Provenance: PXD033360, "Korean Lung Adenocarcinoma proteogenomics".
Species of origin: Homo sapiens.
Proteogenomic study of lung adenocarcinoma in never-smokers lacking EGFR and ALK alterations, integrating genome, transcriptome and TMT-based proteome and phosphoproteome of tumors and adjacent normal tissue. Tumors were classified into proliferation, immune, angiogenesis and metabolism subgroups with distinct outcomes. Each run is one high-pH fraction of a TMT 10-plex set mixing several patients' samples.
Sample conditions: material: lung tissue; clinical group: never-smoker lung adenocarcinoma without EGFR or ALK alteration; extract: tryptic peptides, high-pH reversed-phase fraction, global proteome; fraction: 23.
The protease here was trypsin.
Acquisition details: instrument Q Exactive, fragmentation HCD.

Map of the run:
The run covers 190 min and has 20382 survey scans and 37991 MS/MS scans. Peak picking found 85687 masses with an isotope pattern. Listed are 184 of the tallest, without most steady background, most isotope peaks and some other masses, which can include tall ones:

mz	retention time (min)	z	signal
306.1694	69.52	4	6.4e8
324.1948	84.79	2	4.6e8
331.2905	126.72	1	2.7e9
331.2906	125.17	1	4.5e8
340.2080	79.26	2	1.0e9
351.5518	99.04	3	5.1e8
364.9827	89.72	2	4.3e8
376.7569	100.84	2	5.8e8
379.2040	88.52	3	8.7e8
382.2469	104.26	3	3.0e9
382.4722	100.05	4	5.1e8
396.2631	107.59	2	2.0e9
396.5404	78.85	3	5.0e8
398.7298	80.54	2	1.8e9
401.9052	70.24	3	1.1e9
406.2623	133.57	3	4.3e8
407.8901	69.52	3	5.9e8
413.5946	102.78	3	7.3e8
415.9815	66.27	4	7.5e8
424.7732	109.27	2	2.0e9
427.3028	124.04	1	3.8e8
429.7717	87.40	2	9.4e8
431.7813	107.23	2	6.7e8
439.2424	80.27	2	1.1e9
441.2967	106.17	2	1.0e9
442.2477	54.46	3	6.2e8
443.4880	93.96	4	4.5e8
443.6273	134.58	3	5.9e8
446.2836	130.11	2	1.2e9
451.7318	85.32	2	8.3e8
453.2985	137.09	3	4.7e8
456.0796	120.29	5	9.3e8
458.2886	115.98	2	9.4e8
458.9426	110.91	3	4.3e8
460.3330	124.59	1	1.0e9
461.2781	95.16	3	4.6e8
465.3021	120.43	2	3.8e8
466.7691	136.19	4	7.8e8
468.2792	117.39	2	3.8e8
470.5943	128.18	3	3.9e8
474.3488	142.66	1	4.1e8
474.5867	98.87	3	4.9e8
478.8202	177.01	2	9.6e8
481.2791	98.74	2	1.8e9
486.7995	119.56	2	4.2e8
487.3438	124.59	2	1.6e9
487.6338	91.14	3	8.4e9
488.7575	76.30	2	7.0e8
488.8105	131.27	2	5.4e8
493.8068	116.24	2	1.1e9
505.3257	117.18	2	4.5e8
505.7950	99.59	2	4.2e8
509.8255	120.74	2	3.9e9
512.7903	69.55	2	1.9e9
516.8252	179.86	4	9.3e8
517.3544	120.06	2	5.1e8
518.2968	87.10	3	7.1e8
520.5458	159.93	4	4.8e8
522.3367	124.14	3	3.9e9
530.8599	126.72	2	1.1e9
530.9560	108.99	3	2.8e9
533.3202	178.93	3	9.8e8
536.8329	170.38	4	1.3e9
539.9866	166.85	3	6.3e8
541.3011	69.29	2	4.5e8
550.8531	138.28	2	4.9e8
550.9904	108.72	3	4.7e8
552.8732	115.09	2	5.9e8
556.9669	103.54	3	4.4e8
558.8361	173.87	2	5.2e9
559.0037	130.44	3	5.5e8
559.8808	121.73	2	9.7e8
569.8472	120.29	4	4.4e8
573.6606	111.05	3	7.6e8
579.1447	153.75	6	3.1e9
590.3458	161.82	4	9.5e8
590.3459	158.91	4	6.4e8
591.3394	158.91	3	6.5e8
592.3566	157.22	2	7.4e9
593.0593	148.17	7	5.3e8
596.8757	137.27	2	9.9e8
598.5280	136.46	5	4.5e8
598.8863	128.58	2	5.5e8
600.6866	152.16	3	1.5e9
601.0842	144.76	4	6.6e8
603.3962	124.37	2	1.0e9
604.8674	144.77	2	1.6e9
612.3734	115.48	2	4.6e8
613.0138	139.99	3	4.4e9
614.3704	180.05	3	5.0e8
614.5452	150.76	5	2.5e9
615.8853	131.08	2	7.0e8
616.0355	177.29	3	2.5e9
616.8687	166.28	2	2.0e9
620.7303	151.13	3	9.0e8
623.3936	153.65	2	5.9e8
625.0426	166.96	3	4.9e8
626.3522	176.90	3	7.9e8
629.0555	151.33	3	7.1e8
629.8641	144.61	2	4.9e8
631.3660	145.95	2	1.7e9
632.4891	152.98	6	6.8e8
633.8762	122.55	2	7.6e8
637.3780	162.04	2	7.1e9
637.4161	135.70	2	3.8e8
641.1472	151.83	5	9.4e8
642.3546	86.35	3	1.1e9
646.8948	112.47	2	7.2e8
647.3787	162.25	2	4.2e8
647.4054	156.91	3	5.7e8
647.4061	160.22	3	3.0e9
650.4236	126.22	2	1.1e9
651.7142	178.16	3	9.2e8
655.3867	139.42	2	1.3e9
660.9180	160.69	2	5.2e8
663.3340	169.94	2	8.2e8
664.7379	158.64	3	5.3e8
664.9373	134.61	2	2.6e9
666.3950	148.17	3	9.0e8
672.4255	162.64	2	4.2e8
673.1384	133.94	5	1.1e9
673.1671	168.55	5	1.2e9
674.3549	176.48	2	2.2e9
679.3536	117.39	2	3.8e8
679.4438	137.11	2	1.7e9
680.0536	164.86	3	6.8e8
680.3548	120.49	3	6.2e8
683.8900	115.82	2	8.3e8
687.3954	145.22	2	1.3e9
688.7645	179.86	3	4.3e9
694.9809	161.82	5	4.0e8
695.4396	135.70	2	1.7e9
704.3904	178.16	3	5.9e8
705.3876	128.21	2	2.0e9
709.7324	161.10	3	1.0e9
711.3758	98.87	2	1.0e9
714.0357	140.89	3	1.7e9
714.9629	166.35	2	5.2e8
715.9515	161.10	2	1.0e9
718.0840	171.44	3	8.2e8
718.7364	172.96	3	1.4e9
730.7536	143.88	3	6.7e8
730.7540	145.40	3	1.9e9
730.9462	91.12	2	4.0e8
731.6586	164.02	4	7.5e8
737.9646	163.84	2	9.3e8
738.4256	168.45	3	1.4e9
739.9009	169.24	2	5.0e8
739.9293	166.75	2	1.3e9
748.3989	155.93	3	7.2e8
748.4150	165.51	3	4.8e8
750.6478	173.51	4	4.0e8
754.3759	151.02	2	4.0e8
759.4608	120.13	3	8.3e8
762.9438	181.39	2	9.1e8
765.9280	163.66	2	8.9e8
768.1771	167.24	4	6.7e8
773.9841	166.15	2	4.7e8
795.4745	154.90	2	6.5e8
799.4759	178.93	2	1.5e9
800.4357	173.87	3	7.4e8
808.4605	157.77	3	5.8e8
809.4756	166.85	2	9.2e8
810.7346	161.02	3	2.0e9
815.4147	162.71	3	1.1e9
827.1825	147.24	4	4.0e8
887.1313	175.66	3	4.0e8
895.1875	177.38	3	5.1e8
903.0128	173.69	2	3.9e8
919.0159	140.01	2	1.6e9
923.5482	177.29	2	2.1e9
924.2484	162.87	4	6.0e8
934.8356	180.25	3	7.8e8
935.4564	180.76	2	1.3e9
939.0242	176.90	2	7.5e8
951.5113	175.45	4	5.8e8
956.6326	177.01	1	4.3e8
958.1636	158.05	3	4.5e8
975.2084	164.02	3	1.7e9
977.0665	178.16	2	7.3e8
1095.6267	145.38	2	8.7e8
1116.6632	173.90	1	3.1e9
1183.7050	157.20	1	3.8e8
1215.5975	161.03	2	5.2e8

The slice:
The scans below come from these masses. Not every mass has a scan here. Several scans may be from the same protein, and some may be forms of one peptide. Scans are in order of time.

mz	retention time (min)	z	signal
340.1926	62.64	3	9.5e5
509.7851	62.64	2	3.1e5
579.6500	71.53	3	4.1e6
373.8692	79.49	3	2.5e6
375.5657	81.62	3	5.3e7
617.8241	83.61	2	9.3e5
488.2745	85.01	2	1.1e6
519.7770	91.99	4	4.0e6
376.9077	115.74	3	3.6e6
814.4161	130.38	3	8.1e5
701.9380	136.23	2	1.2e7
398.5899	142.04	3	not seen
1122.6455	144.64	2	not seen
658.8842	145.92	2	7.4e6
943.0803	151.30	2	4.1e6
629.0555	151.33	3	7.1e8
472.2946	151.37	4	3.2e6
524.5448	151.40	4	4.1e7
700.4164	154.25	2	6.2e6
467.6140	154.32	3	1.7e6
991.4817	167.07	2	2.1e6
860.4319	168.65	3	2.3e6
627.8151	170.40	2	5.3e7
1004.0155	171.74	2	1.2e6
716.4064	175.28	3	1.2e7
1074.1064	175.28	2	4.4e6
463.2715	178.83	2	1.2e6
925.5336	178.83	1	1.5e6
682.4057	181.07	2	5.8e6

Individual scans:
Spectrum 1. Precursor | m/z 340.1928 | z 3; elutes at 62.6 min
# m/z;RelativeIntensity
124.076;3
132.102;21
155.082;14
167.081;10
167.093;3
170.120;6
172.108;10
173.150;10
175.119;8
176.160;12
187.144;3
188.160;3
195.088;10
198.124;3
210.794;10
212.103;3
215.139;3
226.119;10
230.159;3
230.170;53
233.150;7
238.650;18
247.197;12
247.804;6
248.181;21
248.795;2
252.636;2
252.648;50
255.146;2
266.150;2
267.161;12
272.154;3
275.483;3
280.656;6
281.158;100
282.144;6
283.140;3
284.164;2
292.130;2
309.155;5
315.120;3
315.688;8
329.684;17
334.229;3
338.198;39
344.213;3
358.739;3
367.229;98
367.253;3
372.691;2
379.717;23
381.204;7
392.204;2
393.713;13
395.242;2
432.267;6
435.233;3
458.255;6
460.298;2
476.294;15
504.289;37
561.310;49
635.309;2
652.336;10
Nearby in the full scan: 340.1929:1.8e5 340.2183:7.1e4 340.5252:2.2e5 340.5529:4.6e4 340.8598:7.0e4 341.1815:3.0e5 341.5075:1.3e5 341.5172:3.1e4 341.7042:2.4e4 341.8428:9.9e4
Peptide call: (+229.16)-HHGPQTL
Estimated probability: 0.98
Ion assignments: {"132.10": "y1", "233.15": "y2", "652.34": "y6", "367.23": "b1", "504.29": "b2", "252.65": "b2^2", "561.31": "b3", "281.16": "b3^2", "329.68": "b4^2", "393.71": "b5^2", "215.14": "y2-18", "635.31": "y6-17", "272.15": "b3-18^2", "435.23": "b6-18^2", "476.29": "a2", "155.08": "internal-GP", "167.09": "internal-HG-28", "195.09": "internal-HG", "198.12": "internal-PQ-28", "226.12": "internal-PQ", "283.14": "internal-GPQ", "230.17": "cleaved tag"}

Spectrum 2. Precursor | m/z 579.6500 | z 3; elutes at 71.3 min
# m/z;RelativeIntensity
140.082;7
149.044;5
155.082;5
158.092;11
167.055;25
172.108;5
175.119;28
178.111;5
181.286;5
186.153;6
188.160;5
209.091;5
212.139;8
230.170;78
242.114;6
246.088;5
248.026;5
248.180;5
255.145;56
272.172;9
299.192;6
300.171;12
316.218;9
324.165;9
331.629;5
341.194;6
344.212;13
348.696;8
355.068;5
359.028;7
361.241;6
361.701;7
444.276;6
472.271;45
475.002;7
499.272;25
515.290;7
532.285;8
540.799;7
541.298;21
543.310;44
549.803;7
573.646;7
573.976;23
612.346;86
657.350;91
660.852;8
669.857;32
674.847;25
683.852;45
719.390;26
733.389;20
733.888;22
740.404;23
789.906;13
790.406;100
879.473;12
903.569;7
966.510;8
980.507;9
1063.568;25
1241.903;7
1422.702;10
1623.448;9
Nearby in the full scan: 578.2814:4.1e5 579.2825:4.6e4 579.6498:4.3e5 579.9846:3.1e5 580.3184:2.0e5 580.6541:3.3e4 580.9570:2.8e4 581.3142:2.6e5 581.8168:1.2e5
Peptide call: (+229.16)-NQANPSRQPGSVPR
Estimated probability: 0.99
Ion assignments: {"175.12": "y1", "272.17": "y2", "515.29": "y5", "612.35": "y6", "740.40": "y7", "540.80": "y10^2", "344.21": "b1", "472.27": "b2", "543.31": "b3", "657.35": "b4", "499.27": "b7^2", "683.85": "b11^2", "733.39": "b12^2", "158.09": "y1-17", "255.15": "y2-17", "361.70": "y7-18^2", "879.47": "y8-17", "966.51": "y9-17", "1063.57": "y10-17", "532.29": "y10-17^2", "980.51": "b7-17", "674.85": "b11-18^2", "316.22": "a1", "444.28": "a2", "573.65": "precursor-18^3", "573.98": "precursor-17^3", "155.08": "internal-PG", "242.11": "internal-PGS", "341.19": "internal-PSR", "230.17": "cleaved tag", "733.89": "b12^2 13C"}

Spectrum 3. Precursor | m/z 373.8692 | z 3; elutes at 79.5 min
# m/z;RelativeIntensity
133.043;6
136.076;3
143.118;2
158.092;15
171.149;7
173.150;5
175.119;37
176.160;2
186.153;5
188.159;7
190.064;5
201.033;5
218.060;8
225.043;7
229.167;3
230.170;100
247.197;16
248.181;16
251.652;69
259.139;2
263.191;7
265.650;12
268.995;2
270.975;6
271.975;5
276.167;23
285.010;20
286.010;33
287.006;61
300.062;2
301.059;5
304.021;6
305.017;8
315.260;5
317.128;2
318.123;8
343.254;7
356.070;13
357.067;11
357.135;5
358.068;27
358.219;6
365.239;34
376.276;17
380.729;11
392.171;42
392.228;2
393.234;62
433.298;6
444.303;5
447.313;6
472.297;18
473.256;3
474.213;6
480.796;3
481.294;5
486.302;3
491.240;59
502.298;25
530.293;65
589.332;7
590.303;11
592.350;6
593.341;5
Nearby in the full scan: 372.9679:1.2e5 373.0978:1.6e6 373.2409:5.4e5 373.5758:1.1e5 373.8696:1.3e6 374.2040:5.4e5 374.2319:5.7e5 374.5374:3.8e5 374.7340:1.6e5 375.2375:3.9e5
Peptide call: (+229.16)-YHVVGC(+57.02)R
Estimated probability: 0.98
Ion assignments: {"175.12": "y1", "392.17": "y3", "491.24": "y4", "590.30": "y5", "393.23": "b1", "530.29": "b2", "265.65": "b2^2", "158.09": "y1-17", "318.12": "y2-17", "474.21": "y4-17", "365.24": "a1", "502.30": "a2", "317.13": "internal-VGC(+57.02)", "133.04": "imm. C(cam)", "136.08": "imm. Y", "230.17": "cleaved tag"}

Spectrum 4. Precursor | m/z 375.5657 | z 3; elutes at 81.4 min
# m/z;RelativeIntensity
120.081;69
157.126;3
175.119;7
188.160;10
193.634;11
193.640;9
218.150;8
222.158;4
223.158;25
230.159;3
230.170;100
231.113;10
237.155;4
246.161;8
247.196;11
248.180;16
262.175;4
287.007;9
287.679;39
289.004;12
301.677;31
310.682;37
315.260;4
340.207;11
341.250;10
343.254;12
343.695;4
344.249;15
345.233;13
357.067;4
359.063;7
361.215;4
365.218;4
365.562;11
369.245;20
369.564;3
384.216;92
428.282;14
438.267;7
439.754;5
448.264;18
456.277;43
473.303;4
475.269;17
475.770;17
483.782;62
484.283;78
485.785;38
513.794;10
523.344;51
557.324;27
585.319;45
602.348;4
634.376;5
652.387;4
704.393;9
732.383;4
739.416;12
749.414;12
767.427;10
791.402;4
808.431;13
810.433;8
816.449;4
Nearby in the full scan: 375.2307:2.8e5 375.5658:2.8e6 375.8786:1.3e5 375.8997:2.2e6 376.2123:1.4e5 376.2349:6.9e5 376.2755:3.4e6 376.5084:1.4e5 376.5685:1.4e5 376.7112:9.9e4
Peptide call: no reliable match

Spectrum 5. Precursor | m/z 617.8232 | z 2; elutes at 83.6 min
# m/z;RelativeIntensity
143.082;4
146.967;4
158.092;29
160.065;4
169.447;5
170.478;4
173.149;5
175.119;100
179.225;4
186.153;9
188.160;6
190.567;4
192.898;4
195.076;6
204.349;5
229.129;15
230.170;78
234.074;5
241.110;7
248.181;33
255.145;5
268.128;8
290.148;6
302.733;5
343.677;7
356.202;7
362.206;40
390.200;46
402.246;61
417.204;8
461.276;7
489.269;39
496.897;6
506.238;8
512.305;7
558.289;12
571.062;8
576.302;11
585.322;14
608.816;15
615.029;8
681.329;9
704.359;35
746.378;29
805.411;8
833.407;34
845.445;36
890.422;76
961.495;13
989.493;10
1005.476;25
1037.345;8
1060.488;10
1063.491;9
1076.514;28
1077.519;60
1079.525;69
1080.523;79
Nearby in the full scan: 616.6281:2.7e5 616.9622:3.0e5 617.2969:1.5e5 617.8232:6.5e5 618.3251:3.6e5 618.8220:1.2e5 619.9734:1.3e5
Peptide call: (+229.16)-C(+57.02)VSQEGVAR
Estimated probability: 0.99
Ion assignments: {"175.12": "y1", "402.25": "y4", "746.38": "y7", "845.45": "y8", "390.20": "b1", "489.27": "b2", "576.30": "b3", "704.36": "b4", "833.41": "b5", "890.42": "b6", "989.49": "b7", "158.09": "y1-17", "229.13": "y2-17", "558.29": "b3-18", "362.21": "a1", "461.28": "a2", "805.41": "a5", "961.50": "a7", "608.82": "precursor-18^2", "230.17": "cleaved tag"}

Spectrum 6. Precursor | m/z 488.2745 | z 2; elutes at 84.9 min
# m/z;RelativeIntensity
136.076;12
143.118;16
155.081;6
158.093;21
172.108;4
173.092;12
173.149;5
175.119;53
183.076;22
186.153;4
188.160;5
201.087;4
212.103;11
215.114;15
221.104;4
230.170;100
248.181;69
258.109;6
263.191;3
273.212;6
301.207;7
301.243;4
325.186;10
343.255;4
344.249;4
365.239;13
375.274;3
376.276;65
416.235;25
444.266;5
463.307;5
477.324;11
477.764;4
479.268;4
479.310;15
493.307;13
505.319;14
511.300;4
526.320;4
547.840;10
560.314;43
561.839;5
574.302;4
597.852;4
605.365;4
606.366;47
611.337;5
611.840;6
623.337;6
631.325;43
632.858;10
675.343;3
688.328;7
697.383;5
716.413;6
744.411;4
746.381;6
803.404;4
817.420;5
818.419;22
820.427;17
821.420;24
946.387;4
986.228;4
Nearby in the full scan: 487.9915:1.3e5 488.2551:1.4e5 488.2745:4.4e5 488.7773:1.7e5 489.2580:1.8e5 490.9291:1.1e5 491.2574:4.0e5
Peptide call: (+229.16)-ADTGGLGR
Estimated probability: 0.98
Ion assignments: {"175.12": "y1", "560.31": "y6", "675.34": "y7", "301.21": "b1", "416.24": "b2", "574.30": "b4", "631.33": "b5", "744.41": "b6", "158.09": "y1-17", "215.11": "y2-17", "273.21": "a1", "716.41": "a6", "479.27": "precursor-18^2", "230.17": "cleaved tag"}

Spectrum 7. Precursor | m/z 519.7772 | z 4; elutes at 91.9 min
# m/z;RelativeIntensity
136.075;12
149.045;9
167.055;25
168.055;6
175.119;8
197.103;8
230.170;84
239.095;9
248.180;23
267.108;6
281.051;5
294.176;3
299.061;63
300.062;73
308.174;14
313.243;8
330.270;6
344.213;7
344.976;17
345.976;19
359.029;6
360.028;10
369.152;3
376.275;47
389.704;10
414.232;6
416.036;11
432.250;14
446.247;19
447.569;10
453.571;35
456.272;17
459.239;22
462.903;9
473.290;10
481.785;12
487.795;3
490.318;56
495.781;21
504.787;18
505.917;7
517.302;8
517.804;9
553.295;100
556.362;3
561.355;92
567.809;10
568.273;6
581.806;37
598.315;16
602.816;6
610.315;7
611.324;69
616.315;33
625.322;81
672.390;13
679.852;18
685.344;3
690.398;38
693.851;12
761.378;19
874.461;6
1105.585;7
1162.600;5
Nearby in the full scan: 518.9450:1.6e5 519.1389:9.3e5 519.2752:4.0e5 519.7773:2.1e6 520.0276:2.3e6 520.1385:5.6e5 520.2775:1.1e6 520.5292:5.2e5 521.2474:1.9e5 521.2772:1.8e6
Peptide call: (+229.16)-NDRYIVN(+0.98)GSHEANK(+229.16)
Estimated probability: 0.99
Ion assignments: {"376.28": "y1", "490.32": "y2", "561.36": "y3", "690.40": "y4", "414.23": "y5^2", "344.21": "b1", "459.24": "b2", "308.17": "b3^2", "389.70": "b4^2", "446.25": "b5^2", "495.78": "b6^2", "1105.59": "b7", "553.30": "b7^2", "1162.60": "b8", "581.81": "b8^2", "625.32": "b9^2", "693.85": "b10^2", "462.90": "b10^3", "505.92": "b11^3", "473.29": "y2-17", "672.39": "y4-18", "598.32": "b3-17", "761.38": "b4-17", "874.46": "b5-17", "616.32": "b9-18^2", "685.34": "b10-17^2", "267.11": "internal-HE", "136.08": "imm. Y", "230.17": "cleaved tag"}

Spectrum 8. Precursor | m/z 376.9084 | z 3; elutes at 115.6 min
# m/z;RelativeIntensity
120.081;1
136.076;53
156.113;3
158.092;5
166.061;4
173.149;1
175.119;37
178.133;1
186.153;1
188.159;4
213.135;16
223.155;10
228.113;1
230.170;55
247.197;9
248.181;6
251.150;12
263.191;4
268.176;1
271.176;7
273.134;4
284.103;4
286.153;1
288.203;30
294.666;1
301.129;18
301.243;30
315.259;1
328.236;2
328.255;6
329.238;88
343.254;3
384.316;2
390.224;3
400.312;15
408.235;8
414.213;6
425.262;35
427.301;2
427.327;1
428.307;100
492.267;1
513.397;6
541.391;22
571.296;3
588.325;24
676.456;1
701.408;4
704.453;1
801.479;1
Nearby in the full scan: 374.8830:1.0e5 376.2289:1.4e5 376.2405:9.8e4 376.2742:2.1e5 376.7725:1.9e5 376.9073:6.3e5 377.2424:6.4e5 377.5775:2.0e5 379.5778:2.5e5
Peptide call: (+229.16)-VVIYHLR
Estimated probability: 0.99
Ion assignments: {"175.12": "y1", "288.20": "y2", "425.26": "y3", "213.14": "y3^2", "588.33": "y4", "294.67": "y4^2", "701.41": "y5", "329.24": "b1", "428.31": "b2", "541.39": "b3", "704.45": "b4", "158.09": "y1-17", "271.18": "y2-17", "408.24": "y3-17", "571.30": "y4-17", "286.15": "y4-17^2", "301.24": "a1", "400.31": "a2", "513.40": "a3", "676.46": "a4", "223.16": "internal-HL-28", "251.15": "internal-HL", "273.13": "internal-YH-28", "301.13": "internal-YH", "414.21": "internal-IYH", "136.08": "imm. Y", "230.17": "cleaved tag"}

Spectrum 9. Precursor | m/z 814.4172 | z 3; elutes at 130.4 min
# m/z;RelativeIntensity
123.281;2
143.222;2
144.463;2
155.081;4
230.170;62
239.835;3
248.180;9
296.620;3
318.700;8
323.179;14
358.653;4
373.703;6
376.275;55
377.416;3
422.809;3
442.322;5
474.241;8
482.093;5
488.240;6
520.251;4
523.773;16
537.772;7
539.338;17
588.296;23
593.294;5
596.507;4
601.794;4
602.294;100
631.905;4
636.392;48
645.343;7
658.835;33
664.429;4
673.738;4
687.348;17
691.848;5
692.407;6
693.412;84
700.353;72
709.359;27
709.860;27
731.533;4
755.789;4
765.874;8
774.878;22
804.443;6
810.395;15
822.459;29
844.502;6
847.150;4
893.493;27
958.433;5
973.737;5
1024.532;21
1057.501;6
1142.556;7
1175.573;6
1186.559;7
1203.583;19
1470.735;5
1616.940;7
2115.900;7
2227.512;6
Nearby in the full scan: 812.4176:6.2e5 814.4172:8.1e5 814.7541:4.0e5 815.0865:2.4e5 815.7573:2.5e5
Peptide call: (+229.16)-SGRDENSVELTMAEGPYK(+229.16)
Estimated probability: 0.99
Ion assignments: {"376.28": "y1", "539.34": "y2", "636.39": "y3", "318.70": "y3^2", "693.41": "y4", "822.46": "y5", "893.49": "y6", "1024.53": "y7", "323.18": "b4^2", "488.24": "b7^2", "537.77": "b8^2", "1203.58": "b9", "602.29": "b9^2", "658.84": "b10^2", "709.36": "b11^2", "774.88": "b12^2", "810.40": "b13^2", "804.44": "y5-18", "958.43": "b7-17", "1057.50": "b8-17", "1186.56": "b9-17", "700.35": "b11-18^2", "765.87": "b12-18^2", "155.08": "internal-GP", "230.17": "cleaved tag", "709.86": "b11^2 13C"}

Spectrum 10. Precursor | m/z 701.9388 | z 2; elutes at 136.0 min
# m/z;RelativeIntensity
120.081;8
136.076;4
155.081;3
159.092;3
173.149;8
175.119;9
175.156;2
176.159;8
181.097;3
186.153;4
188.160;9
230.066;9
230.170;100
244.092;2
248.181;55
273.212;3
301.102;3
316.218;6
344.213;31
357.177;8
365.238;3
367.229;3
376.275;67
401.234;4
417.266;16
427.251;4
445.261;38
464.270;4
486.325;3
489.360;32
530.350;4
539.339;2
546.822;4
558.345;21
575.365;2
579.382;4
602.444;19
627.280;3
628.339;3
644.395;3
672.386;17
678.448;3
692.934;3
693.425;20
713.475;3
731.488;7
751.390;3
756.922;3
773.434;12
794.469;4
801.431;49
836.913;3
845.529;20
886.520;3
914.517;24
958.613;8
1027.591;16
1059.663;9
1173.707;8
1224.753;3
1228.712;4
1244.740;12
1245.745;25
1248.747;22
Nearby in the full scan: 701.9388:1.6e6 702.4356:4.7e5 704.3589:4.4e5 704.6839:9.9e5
Peptide call: (+229.16)-NTINEIIK(+229.16)
Estimated probability: 0.99
Ion assignments: {"376.28": "y1", "489.36": "y2", "602.44": "y3", "731.49": "y4", "845.53": "y5", "958.61": "y6", "1059.66": "y7", "344.21": "b1", "445.26": "b2", "558.35": "b3", "672.39": "b4", "801.43": "b5", "914.52": "b6", "1027.59": "b7", "713.48": "y4-18", "427.25": "b2-18", "316.22": "a1", "417.27": "a2", "530.35": "a3", "644.40": "a4", "773.43": "a5", "886.52": "a6", "692.93": "precursor-18^2", "693.43": "precursor-17^2", "244.09": "internal-NE", "357.18": "internal-INE", "230.17": "cleaved tag"}

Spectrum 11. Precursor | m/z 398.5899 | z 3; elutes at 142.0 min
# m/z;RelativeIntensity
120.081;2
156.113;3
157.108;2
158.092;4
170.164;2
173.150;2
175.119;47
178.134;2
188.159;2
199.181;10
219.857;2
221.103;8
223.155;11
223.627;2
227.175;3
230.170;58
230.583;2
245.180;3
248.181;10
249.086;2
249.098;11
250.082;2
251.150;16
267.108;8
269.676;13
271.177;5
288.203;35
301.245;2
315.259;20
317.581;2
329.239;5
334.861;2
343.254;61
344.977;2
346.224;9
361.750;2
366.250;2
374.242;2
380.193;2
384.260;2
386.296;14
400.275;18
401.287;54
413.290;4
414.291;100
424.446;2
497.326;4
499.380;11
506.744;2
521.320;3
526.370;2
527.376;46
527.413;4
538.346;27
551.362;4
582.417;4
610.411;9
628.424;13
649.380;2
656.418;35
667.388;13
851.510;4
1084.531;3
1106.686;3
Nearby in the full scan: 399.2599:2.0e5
Peptide call: (+229.16)-LALEHLLR
Estimated probability: 0.99
Ion assignments: {"175.12": "y1", "288.20": "y2", "401.29": "y3", "538.35": "y4", "269.68": "y4^2", "667.39": "y5", "851.51": "y7", "343.25": "b1", "414.29": "b2", "527.38": "b3", "656.42": "b4", "157.11": "y1-18", "158.09": "y1-17", "271.18": "y2-17", "384.26": "y3-17", "521.32": "y4-17", "649.38": "y5-18", "315.26": "a1", "386.30": "a2", "499.38": "a3", "628.42": "a4", "199.18": "internal-LL-28", "223.16": "internal-HL-28", "227.18": "internal-LL", "249.10": "internal-EH-18", "251.15": "internal-HL", "267.11": "internal-EH", "380.19": "internal-LEH", "230.17": "cleaved tag"}

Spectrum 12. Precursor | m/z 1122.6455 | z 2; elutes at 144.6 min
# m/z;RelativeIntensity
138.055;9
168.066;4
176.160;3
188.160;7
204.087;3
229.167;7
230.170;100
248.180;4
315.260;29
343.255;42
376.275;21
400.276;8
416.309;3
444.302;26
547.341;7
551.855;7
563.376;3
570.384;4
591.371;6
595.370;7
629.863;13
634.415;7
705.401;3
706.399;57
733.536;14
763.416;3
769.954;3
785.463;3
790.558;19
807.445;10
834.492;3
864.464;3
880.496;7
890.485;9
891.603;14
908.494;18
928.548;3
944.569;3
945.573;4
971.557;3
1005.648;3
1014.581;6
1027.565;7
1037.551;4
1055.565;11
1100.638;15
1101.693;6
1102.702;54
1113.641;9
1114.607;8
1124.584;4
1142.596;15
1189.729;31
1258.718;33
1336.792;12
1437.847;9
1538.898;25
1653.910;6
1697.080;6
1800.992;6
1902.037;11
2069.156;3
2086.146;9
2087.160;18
Peptide call: (+229.16)-LTFDTTFSPNTGK(+229.16)K(+229.16)
Estimated probability: 0.99
Ion assignments: {"376.28": "y1", "733.54": "y2", "790.56": "y3", "891.60": "y4", "1005.65": "y5", "1102.70": "y6", "1189.73": "y7", "595.37": "y7^2", "1336.79": "y8", "1437.85": "y9", "1538.90": "y10", "769.95": "y10^2", "1653.91": "y11", "1800.99": "y12", "1902.04": "y13", "343.26": "b1", "444.30": "b2", "591.37": "b3", "706.40": "b4", "807.45": "b5", "908.49": "b6", "1055.57": "b7", "1142.60": "b8", "890.49": "b6-18", "1037.55": "b7-18", "1124.58": "b8-18", "315.26": "a1", "416.31": "a2", "563.38": "a3", "880.50": "a6", "1027.57": "a7", "1114.61": "a8", "1113.64": "precursor-18^2", "230.17": "cleaved tag"}

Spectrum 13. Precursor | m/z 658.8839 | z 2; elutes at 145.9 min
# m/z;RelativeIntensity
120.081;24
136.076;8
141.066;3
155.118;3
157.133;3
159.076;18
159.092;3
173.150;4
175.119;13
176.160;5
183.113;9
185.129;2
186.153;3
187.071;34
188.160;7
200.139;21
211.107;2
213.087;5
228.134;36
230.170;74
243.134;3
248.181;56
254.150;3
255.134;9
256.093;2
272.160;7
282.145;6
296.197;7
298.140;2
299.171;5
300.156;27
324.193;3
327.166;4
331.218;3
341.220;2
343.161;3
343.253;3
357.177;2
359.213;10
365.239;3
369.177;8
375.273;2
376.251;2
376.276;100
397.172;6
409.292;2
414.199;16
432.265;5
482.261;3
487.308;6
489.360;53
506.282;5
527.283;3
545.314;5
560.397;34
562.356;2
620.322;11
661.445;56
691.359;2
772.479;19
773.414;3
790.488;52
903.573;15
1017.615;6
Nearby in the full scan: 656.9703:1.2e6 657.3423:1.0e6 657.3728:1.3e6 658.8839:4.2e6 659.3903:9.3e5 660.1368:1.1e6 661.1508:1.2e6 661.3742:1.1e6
Peptide call: DALNIETAIK(+229.16)
Estimated probability: 0.99
Ion assignments: {"376.28": "y1", "489.36": "y2", "560.40": "y3", "661.45": "y4", "790.49": "y5", "903.57": "y6", "1017.62": "y7", "187.07": "b2", "300.16": "b3", "414.20": "b4", "527.28": "b5", "772.48": "y5-18", "282.15": "b3-18", "397.17": "b4-17", "159.08": "a2", "272.16": "a3", "157.13": "internal-AL-28", "185.13": "internal-AL", "200.14": "internal-LN-28", "228.13": "internal-LN", "243.13": "internal-IE", "299.17": "internal-ALN", "341.22": "internal-LNI", "357.18": "internal-NIE", "230.17": "cleaved tag"}

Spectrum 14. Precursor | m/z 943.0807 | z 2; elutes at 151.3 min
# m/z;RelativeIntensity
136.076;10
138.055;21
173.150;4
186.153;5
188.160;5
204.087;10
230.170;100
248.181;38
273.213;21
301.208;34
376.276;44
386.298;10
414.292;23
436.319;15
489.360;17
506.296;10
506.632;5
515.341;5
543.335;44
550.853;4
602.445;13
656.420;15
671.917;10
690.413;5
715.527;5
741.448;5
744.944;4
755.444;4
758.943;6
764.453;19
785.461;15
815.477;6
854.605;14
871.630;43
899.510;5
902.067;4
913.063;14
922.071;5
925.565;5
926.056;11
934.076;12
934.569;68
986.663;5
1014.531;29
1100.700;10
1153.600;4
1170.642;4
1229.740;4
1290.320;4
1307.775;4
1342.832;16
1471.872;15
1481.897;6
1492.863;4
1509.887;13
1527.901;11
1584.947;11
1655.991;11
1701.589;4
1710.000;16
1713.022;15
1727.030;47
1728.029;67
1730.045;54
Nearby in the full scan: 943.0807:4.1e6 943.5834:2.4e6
Peptide call: (+229.16)-ALELENDRLLLK(+229.16)
Estimated probability: 0.99
Ion assignments: {"376.28": "y1", "489.36": "y2", "602.45": "y3", "715.53": "y4", "871.63": "y5", "986.66": "y6", "1100.70": "y7", "550.85": "y7^2", "1229.74": "y8", "1342.83": "y9", "671.92": "y9^2", "1471.87": "y10", "1584.95": "y11", "301.21": "b1", "414.29": "b2", "543.34": "b3", "656.42": "b4", "785.46": "b5", "899.51": "b6", "1014.53": "b7", "1170.64": "b8", "1509.89": "b11", "755.44": "b11^2", "854.61": "y5-17", "1153.60": "b8-17", "1492.86": "b11-17", "273.21": "a1", "386.30": "a2", "515.34": "a3", "1481.90": "a11", "934.08": "precursor-18^2", "934.57": "precursor-17^2", "230.17": "cleaved tag"}

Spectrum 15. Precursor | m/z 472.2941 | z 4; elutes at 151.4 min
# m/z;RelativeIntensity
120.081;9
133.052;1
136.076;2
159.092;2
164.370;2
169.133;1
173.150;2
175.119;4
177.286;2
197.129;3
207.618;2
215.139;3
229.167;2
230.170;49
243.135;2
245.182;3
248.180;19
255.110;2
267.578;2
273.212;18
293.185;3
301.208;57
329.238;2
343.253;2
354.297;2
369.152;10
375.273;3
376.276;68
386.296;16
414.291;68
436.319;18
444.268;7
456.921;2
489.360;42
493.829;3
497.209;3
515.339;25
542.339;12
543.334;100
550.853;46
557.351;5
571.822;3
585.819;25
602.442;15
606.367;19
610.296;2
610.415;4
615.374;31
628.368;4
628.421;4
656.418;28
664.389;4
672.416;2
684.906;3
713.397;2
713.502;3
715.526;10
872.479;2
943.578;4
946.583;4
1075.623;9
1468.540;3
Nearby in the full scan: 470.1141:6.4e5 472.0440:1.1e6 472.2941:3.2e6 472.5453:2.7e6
Peptide call: (+229.16)-ALELENDRLLLK(+229.16) isolated at M+1
Estimated probability: 0.99
Ion assignments: {"376.28": "y1", "489.36": "y2", "245.18": "y2^2", "602.44": "y3", "715.53": "y4", "436.32": "y5^2", "493.83": "y6^2", "550.85": "y7^2", "615.37": "y8^2", "301.21": "b1", "414.29": "b2", "543.33": "b3", "656.42": "b4", "585.82": "b8^2", "542.34": "y7-17^2", "606.37": "y8-18^2", "273.21": "a1", "386.30": "a2", "515.34": "a3", "628.42": "a4", "215.14": "internal-LE-28", "243.14": "internal-LE", "230.17": "cleaved tag"}

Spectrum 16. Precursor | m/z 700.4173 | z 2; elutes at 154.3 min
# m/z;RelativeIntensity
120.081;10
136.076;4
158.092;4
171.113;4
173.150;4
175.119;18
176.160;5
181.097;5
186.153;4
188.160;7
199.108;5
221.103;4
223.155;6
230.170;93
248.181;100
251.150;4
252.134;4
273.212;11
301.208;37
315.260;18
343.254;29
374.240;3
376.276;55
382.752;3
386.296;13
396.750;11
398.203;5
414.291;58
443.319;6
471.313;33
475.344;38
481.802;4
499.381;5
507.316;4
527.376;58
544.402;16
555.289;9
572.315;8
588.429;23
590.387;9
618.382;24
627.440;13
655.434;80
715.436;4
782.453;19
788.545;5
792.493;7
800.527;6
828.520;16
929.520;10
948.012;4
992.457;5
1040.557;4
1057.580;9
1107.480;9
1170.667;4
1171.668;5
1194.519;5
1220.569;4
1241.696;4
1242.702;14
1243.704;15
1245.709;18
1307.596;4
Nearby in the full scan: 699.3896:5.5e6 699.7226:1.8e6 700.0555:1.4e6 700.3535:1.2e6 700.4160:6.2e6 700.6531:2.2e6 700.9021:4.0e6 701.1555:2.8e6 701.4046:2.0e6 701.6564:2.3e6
Peptide call: (+229.16)-LQFPLPTAQR
Estimated probability: 0.99
Ion assignments: {"175.12": "y1", "572.32": "y5", "782.45": "y7", "929.52": "y8", "1057.58": "y9", "343.25": "b1", "471.31": "b2", "618.38": "b3", "715.44": "b4", "828.52": "b5", "158.09": "y1-17", "555.29": "y5-17", "1040.56": "y9-17", "315.26": "a1", "443.32": "a2", "590.39": "a3", "800.53": "a5", "398.20": "internal-PTAQ", "120.08": "imm. F", "230.17": "cleaved tag"}

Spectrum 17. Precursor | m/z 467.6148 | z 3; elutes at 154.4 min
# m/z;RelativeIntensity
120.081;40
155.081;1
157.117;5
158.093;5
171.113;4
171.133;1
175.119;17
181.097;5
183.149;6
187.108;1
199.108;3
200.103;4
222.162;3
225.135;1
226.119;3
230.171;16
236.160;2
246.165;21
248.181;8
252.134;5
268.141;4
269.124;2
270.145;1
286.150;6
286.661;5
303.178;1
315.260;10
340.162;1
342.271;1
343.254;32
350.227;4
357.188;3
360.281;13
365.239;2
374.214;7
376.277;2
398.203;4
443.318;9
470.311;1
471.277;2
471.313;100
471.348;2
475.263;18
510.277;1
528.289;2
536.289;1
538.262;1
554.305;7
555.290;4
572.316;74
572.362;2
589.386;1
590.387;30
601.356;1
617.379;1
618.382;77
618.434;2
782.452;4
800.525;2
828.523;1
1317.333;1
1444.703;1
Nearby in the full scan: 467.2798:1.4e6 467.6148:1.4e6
Peptide call: (+229.16)-LQFPLPTAQR isolated at M+1
Estimated probability: 0.99
Ion assignments: {"175.12": "y1", "303.18": "y2", "374.21": "y3", "475.26": "y4", "572.32": "y5", "286.66": "y5^2", "782.45": "y7", "343.25": "b1", "471.31": "b2", "618.38": "b3", "828.52": "b5", "158.09": "y1-17", "286.15": "y2-17", "357.19": "y3-17", "554.31": "y5-18", "555.29": "y5-17", "601.36": "b3-17", "315.26": "a1", "443.32": "a2", "590.39": "a3", "800.53": "a5", "171.11": "internal-PT-28", "181.10": "internal-PT-18", "199.11": "internal-PT", "200.10": "internal-AQ", "252.13": "internal-PTA-18", "270.15": "internal-PTA", "398.20": "internal-PTAQ", "120.08": "imm. F", "230.17": "cleaved tag"}

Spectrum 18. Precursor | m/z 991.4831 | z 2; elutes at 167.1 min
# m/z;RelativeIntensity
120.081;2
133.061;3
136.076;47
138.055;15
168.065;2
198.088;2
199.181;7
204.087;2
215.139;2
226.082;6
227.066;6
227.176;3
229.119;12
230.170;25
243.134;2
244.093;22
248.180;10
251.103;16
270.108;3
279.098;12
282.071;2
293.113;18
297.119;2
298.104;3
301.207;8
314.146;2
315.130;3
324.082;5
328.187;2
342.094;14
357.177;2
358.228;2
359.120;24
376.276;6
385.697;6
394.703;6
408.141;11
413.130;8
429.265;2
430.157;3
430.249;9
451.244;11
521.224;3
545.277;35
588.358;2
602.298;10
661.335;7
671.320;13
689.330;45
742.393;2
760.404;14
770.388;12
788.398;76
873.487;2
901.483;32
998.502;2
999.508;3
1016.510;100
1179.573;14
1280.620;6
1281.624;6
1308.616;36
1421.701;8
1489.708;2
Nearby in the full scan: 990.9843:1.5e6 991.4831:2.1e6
Peptide call: (+229.16)-AEDGSVIDYELIDQDA
Estimated probability: 0.90
Ion assignments: {"301.21": "b1", "430.25": "b2", "545.28": "b3", "602.30": "b4", "689.33": "b5", "788.40": "b6", "901.48": "b7", "1016.51": "b8", "1179.57": "b9", "1308.62": "b10", "1421.70": "b11", "315.13": "y3-18", "430.16": "y4-18", "671.32": "b5-18", "770.39": "b6-18", "998.50": "b8-18", "661.34": "a5", "760.40": "a6", "873.49": "a7", "1280.62": "a10", "199.18": "internal-LI-28", "215.14": "internal-EL-28", "227.18": "internal-LI", "229.12": "internal-ID", "243.13": "internal-EL", "244.09": "internal-DQ", "251.10": "internal-DY-28", "279.10": "internal-DY", "293.11": "internal-YE", "328.19": "internal-VID", "357.18": "internal-IDQ", "359.12": "internal-DQD", "408.14": "internal-DYE", "521.22": "internal-IDYE", "136.08": "imm. Y", "230.17": "cleaved tag", "999.51": "b8-18 13C", "1281.62": "a10 13C"}

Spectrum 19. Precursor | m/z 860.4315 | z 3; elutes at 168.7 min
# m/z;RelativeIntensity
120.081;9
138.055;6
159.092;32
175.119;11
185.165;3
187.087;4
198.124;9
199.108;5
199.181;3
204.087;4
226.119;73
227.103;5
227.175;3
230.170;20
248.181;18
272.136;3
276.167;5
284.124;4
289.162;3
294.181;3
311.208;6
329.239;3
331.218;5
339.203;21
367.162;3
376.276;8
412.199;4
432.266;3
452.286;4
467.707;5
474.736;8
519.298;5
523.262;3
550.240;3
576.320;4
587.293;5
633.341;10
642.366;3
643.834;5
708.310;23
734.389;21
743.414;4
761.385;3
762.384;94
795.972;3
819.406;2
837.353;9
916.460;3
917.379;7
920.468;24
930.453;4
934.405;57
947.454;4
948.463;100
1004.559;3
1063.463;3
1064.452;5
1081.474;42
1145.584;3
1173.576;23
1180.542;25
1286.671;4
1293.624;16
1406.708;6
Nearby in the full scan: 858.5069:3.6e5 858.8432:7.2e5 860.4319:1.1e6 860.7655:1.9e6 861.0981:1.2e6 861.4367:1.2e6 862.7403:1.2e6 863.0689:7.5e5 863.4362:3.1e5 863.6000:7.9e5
Peptide call: (+229.16)-TTSGGEWPQILVFPEGTC(+57.02)TNR
Estimated probability: 0.99
Ion assignments: {"175.12": "y1", "289.16": "y2", "550.24": "y4", "708.31": "y6", "837.35": "y7", "934.41": "y8", "467.71": "y8^2", "1081.47": "y9", "1180.54": "y10", "1293.62": "y11", "1406.71": "y12", "331.22": "b1", "432.27": "b2", "519.30": "b3", "576.32": "b4", "633.34": "b5", "762.38": "b6", "948.46": "b7", "1173.58": "b9", "1286.67": "b10", "272.14": "y2-17", "917.38": "y8-17", "1063.46": "y9-18", "1064.45": "y9-17", "930.45": "b7-18", "734.39": "a6", "920.47": "a7", "1145.58": "a9", "198.12": "internal-PQ-28", "199.11": "internal-PE-28", "199.18": "internal-IL-28", "226.12": "internal-PQ", "227.10": "internal-PE", "227.18": "internal-IL", "284.12": "internal-PEG", "339.20": "internal-PQI", "412.20": "internal-WPQ", "452.29": "internal-PQIL", "120.08": "imm. F", "159.09": "imm. W", "230.17": "cleaved tag"}

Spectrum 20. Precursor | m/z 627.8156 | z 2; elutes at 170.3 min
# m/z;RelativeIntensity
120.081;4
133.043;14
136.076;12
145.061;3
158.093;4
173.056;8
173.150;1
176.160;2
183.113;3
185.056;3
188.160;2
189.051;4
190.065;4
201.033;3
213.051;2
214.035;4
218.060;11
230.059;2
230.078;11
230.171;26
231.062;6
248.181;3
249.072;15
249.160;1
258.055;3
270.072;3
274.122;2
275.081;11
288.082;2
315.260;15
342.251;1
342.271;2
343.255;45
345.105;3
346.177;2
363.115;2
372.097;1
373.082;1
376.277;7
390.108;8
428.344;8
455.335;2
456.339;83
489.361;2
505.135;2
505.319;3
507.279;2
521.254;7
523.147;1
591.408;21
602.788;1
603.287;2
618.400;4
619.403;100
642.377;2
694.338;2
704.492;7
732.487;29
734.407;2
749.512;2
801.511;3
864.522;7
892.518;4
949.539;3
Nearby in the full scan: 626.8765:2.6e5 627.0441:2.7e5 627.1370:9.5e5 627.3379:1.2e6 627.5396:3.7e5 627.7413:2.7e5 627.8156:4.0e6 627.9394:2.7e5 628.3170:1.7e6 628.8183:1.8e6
Peptide call: (+229.16)-LLYLC(+57.02)GGDD
Estimated probability: 0.99
Ion assignments: {"249.07": "y2", "363.12": "y4", "523.15": "y5", "343.26": "b1", "456.34": "b2", "619.40": "b3", "732.49": "b4", "892.52": "b5", "949.54": "b6", "231.06": "y2-18", "288.08": "y3-18", "345.11": "y4-18", "505.14": "y5-18", "315.26": "a1", "428.34": "a2", "591.41": "a3", "704.49": "a4", "864.52": "a5", "145.06": "internal-GD-28", "173.06": "internal-GD", "190.07": "internal-C(+57.02)G-28", "218.06": "internal-C(+57.02)G", "230.08": "internal-GGD", "274.12": "internal-LC(+57.02)", "275.08": "internal-C(+57.02)GG", "390.11": "internal-C(+57.02)GGD", "133.04": "imm. C(cam)", "136.08": "imm. Y", "230.17": "cleaved tag"}

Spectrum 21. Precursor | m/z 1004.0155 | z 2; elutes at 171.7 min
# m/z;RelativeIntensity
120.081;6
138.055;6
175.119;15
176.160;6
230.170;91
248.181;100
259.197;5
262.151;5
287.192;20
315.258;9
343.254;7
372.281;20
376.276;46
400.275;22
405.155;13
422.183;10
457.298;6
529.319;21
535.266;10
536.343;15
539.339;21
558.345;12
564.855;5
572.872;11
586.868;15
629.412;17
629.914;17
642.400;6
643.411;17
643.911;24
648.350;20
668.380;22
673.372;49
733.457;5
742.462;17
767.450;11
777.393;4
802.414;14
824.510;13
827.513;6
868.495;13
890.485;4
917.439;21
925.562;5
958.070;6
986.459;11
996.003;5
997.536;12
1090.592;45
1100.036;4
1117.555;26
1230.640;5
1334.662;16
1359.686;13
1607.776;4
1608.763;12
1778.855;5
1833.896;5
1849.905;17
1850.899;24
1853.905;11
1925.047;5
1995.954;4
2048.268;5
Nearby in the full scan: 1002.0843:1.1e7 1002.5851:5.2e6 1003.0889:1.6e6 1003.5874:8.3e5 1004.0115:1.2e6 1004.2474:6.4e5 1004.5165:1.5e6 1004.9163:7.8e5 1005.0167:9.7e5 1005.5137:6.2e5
Peptide call: (+229.16)-GLGTDEDSLIEIIC(+57.02)SR
Estimated probability: 0.99
Ion assignments: {"175.12": "y1", "262.15": "y2", "422.18": "y3", "535.27": "y4", "648.35": "y5", "777.39": "y6", "890.49": "y7", "1090.59": "y9", "1334.66": "y11", "287.19": "b1", "400.28": "b2", "457.30": "b3", "558.35": "b4", "673.37": "b5", "802.41": "b6", "917.44": "b7", "1117.56": "b9", "1230.64": "b10", "1359.69": "b11", "405.16": "y3-17", "986.46": "b8-18", "259.20": "a1", "372.28": "a2", "230.17": "cleaved tag"}

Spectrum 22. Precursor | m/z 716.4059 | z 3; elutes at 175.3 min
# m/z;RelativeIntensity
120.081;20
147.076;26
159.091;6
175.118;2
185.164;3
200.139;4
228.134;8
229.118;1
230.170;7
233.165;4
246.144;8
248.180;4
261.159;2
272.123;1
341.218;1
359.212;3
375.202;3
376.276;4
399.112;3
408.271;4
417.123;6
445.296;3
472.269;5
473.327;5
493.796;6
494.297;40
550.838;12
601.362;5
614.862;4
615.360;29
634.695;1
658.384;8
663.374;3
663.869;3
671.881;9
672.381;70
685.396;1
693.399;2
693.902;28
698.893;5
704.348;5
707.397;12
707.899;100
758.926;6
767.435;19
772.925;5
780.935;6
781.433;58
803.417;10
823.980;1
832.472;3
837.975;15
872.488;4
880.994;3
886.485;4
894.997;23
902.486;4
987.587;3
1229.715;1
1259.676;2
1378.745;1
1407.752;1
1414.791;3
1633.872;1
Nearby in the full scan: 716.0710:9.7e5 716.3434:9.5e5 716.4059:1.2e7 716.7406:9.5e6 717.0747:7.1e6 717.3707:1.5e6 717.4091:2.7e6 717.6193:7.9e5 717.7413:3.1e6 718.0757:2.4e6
Peptide call: (+229.16)-EVK(+229.16)GDLENAFLNLVQ
Estimated probability: 0.99
Ion assignments: {"147.08": "y1", "246.14": "y2", "359.21": "b1", "408.27": "b3^2", "987.59": "b5", "494.30": "b5^2", "550.84": "b6^2", "1229.72": "b7", "615.36": "b7^2", "672.38": "b8^2", "1414.79": "b9", "707.90": "b9^2", "781.43": "b10^2", "837.98": "b11^2", "895.00": "b12^2", "228.13": "y2-18", "229.12": "y2-17", "341.22": "y3-18", "663.37": "b8-18^2", "663.87": "b8-17^2", "698.89": "b9-18^2", "772.93": "b10-17^2", "886.49": "b12-17^2", "233.17": "internal-FL-28", "261.16": "internal-FL", "375.20": "internal-FLN", "120.08": "imm. F", "230.17": "cleaved tag"}

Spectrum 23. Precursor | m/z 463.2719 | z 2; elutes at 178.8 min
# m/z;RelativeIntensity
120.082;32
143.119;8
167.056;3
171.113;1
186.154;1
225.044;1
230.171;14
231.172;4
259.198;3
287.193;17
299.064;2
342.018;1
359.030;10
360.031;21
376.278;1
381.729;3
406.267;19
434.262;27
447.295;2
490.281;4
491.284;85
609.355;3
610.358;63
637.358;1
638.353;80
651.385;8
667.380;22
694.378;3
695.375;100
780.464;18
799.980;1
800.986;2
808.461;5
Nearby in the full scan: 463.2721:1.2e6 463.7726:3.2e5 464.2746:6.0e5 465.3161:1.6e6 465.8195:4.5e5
Peptide call: (+229.16)-GFGFGLV
Estimated probability: 0.99
Ion assignments: {"231.17": "y2", "287.19": "b1", "434.26": "b2", "491.28": "b3", "638.35": "b4", "695.38": "b5", "808.46": "b6", "259.20": "a1", "406.27": "a2", "610.36": "a4", "667.38": "a5", "780.46": "a6", "143.12": "internal-GL-28", "171.11": "internal-GL", "120.08": "imm. F", "230.17": "cleaved tag"}

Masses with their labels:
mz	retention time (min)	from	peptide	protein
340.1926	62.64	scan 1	(+229.16)-HHGPQTL	GANAB
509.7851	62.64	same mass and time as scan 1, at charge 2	(+229.16)-HHGPQTL	GANAB
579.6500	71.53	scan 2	(+229.16)-NQANPSRQPGSVPR	ADAM9
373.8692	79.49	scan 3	(+229.16)-YHVVGC(+57.02)R	STAB1
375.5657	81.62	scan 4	not assigned	-
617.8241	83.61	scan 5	(+229.16)-C(+57.02)VSQEGVAR	STAB1
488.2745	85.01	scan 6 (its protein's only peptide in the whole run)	(+229.16)-ADTGGLGR	RBL2 (rests on one peptide)
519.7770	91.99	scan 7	(+229.16)-NDRYIVN(+0.98)GSHEANK(+229.16)	EIF5
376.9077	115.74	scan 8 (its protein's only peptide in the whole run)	(+229.16)-VVIYHLR	NR2C2AP (rests on one peptide)
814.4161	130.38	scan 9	(+229.16)-SGRDENSVELTMAEGPYK(+229.16)	GANAB
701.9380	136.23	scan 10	(+229.16)-NTINEIIK(+229.16)	LPCAT2
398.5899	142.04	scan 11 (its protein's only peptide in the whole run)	(+229.16)-LALEHLLR	ODF2L (rests on one peptide)
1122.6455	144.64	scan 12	(+229.16)-LTFDTTFSPNTGK(+229.16)K(+229.16)	VDAC2
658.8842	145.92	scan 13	DALNIETAIK(+229.16)	ANXA2 (or a close relative)
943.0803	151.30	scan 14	(+229.16)-ALELENDRLLLK(+229.16)	LMNB2
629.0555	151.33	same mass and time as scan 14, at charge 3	(+229.16)-ALELENDRLLLK(+229.16)	LMNB2
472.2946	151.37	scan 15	(+229.16)-ALELENDRLLLK(+229.16) isolated at M+1	LMNB2
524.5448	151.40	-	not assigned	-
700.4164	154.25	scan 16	(+229.16)-LQFPLPTAQR	GALK1
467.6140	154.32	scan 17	(+229.16)-LQFPLPTAQR isolated at M+1	GALK1
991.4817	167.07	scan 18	(+229.16)-AEDGSVIDYELIDQDA	ANXA2 (or a close relative)
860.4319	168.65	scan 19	(+229.16)-TTSGGEWPQILVFPEGTC(+57.02)TNR	LPCAT2
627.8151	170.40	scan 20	(+229.16)-LLYLC(+57.02)GGDD	ANXA2 (or a close relative)
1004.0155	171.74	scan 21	(+229.16)-GLGTDEDSLIEIIC(+57.02)SR	ANXA2 (or a close relative)
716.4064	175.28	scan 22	(+229.16)-EVK(+229.16)GDLENAFLNLVQ	ANXA2 (or a close relative)
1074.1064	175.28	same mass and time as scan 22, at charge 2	(+229.16)-EVK(+229.16)GDLENAFLNLVQ	ANXA2 (or a close relative)
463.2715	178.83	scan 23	(+229.16)-GFGFGLV	VDAC2
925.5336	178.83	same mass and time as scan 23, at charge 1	(+229.16)-GFGFGLV	VDAC2
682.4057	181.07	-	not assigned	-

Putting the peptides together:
- Scans 1 and 9: 2 peptides of Neutral alpha-glucosidase AB (GANAB, Q14697). These scans cover residues 131-148 and 785-791 of its 944 residues.
- Scans 3 and 5: 2 peptides of Stabilin-1 (STAB1, Q9NY15). These scans cover residues 837-845 and 1645-1651 of its 2570 residues.
- Scans 10 and 19: 2 peptides of Lysophosphatidylcholine acyltransferase 2 (LPCAT2, Q7L5N7). These scans cover residues 197-204 and 206-226 of its 544 residues.
- Scans 12 and 23: 2 peptides of Non-selective voltage-gated ion channel VDAC2 (VDAC2, P45880). These scans cover residues 32-38 and 108-121 of its 294 residues.
- Scans 13, 18, 20, 21 and 22: 5 peptides of Annexin A2 (ANXA2, P07355). These scans cover residues 38-47, 120-135, 180-195, 247-261 and 331-339 of its 339 residues. Each could also come from a close relative.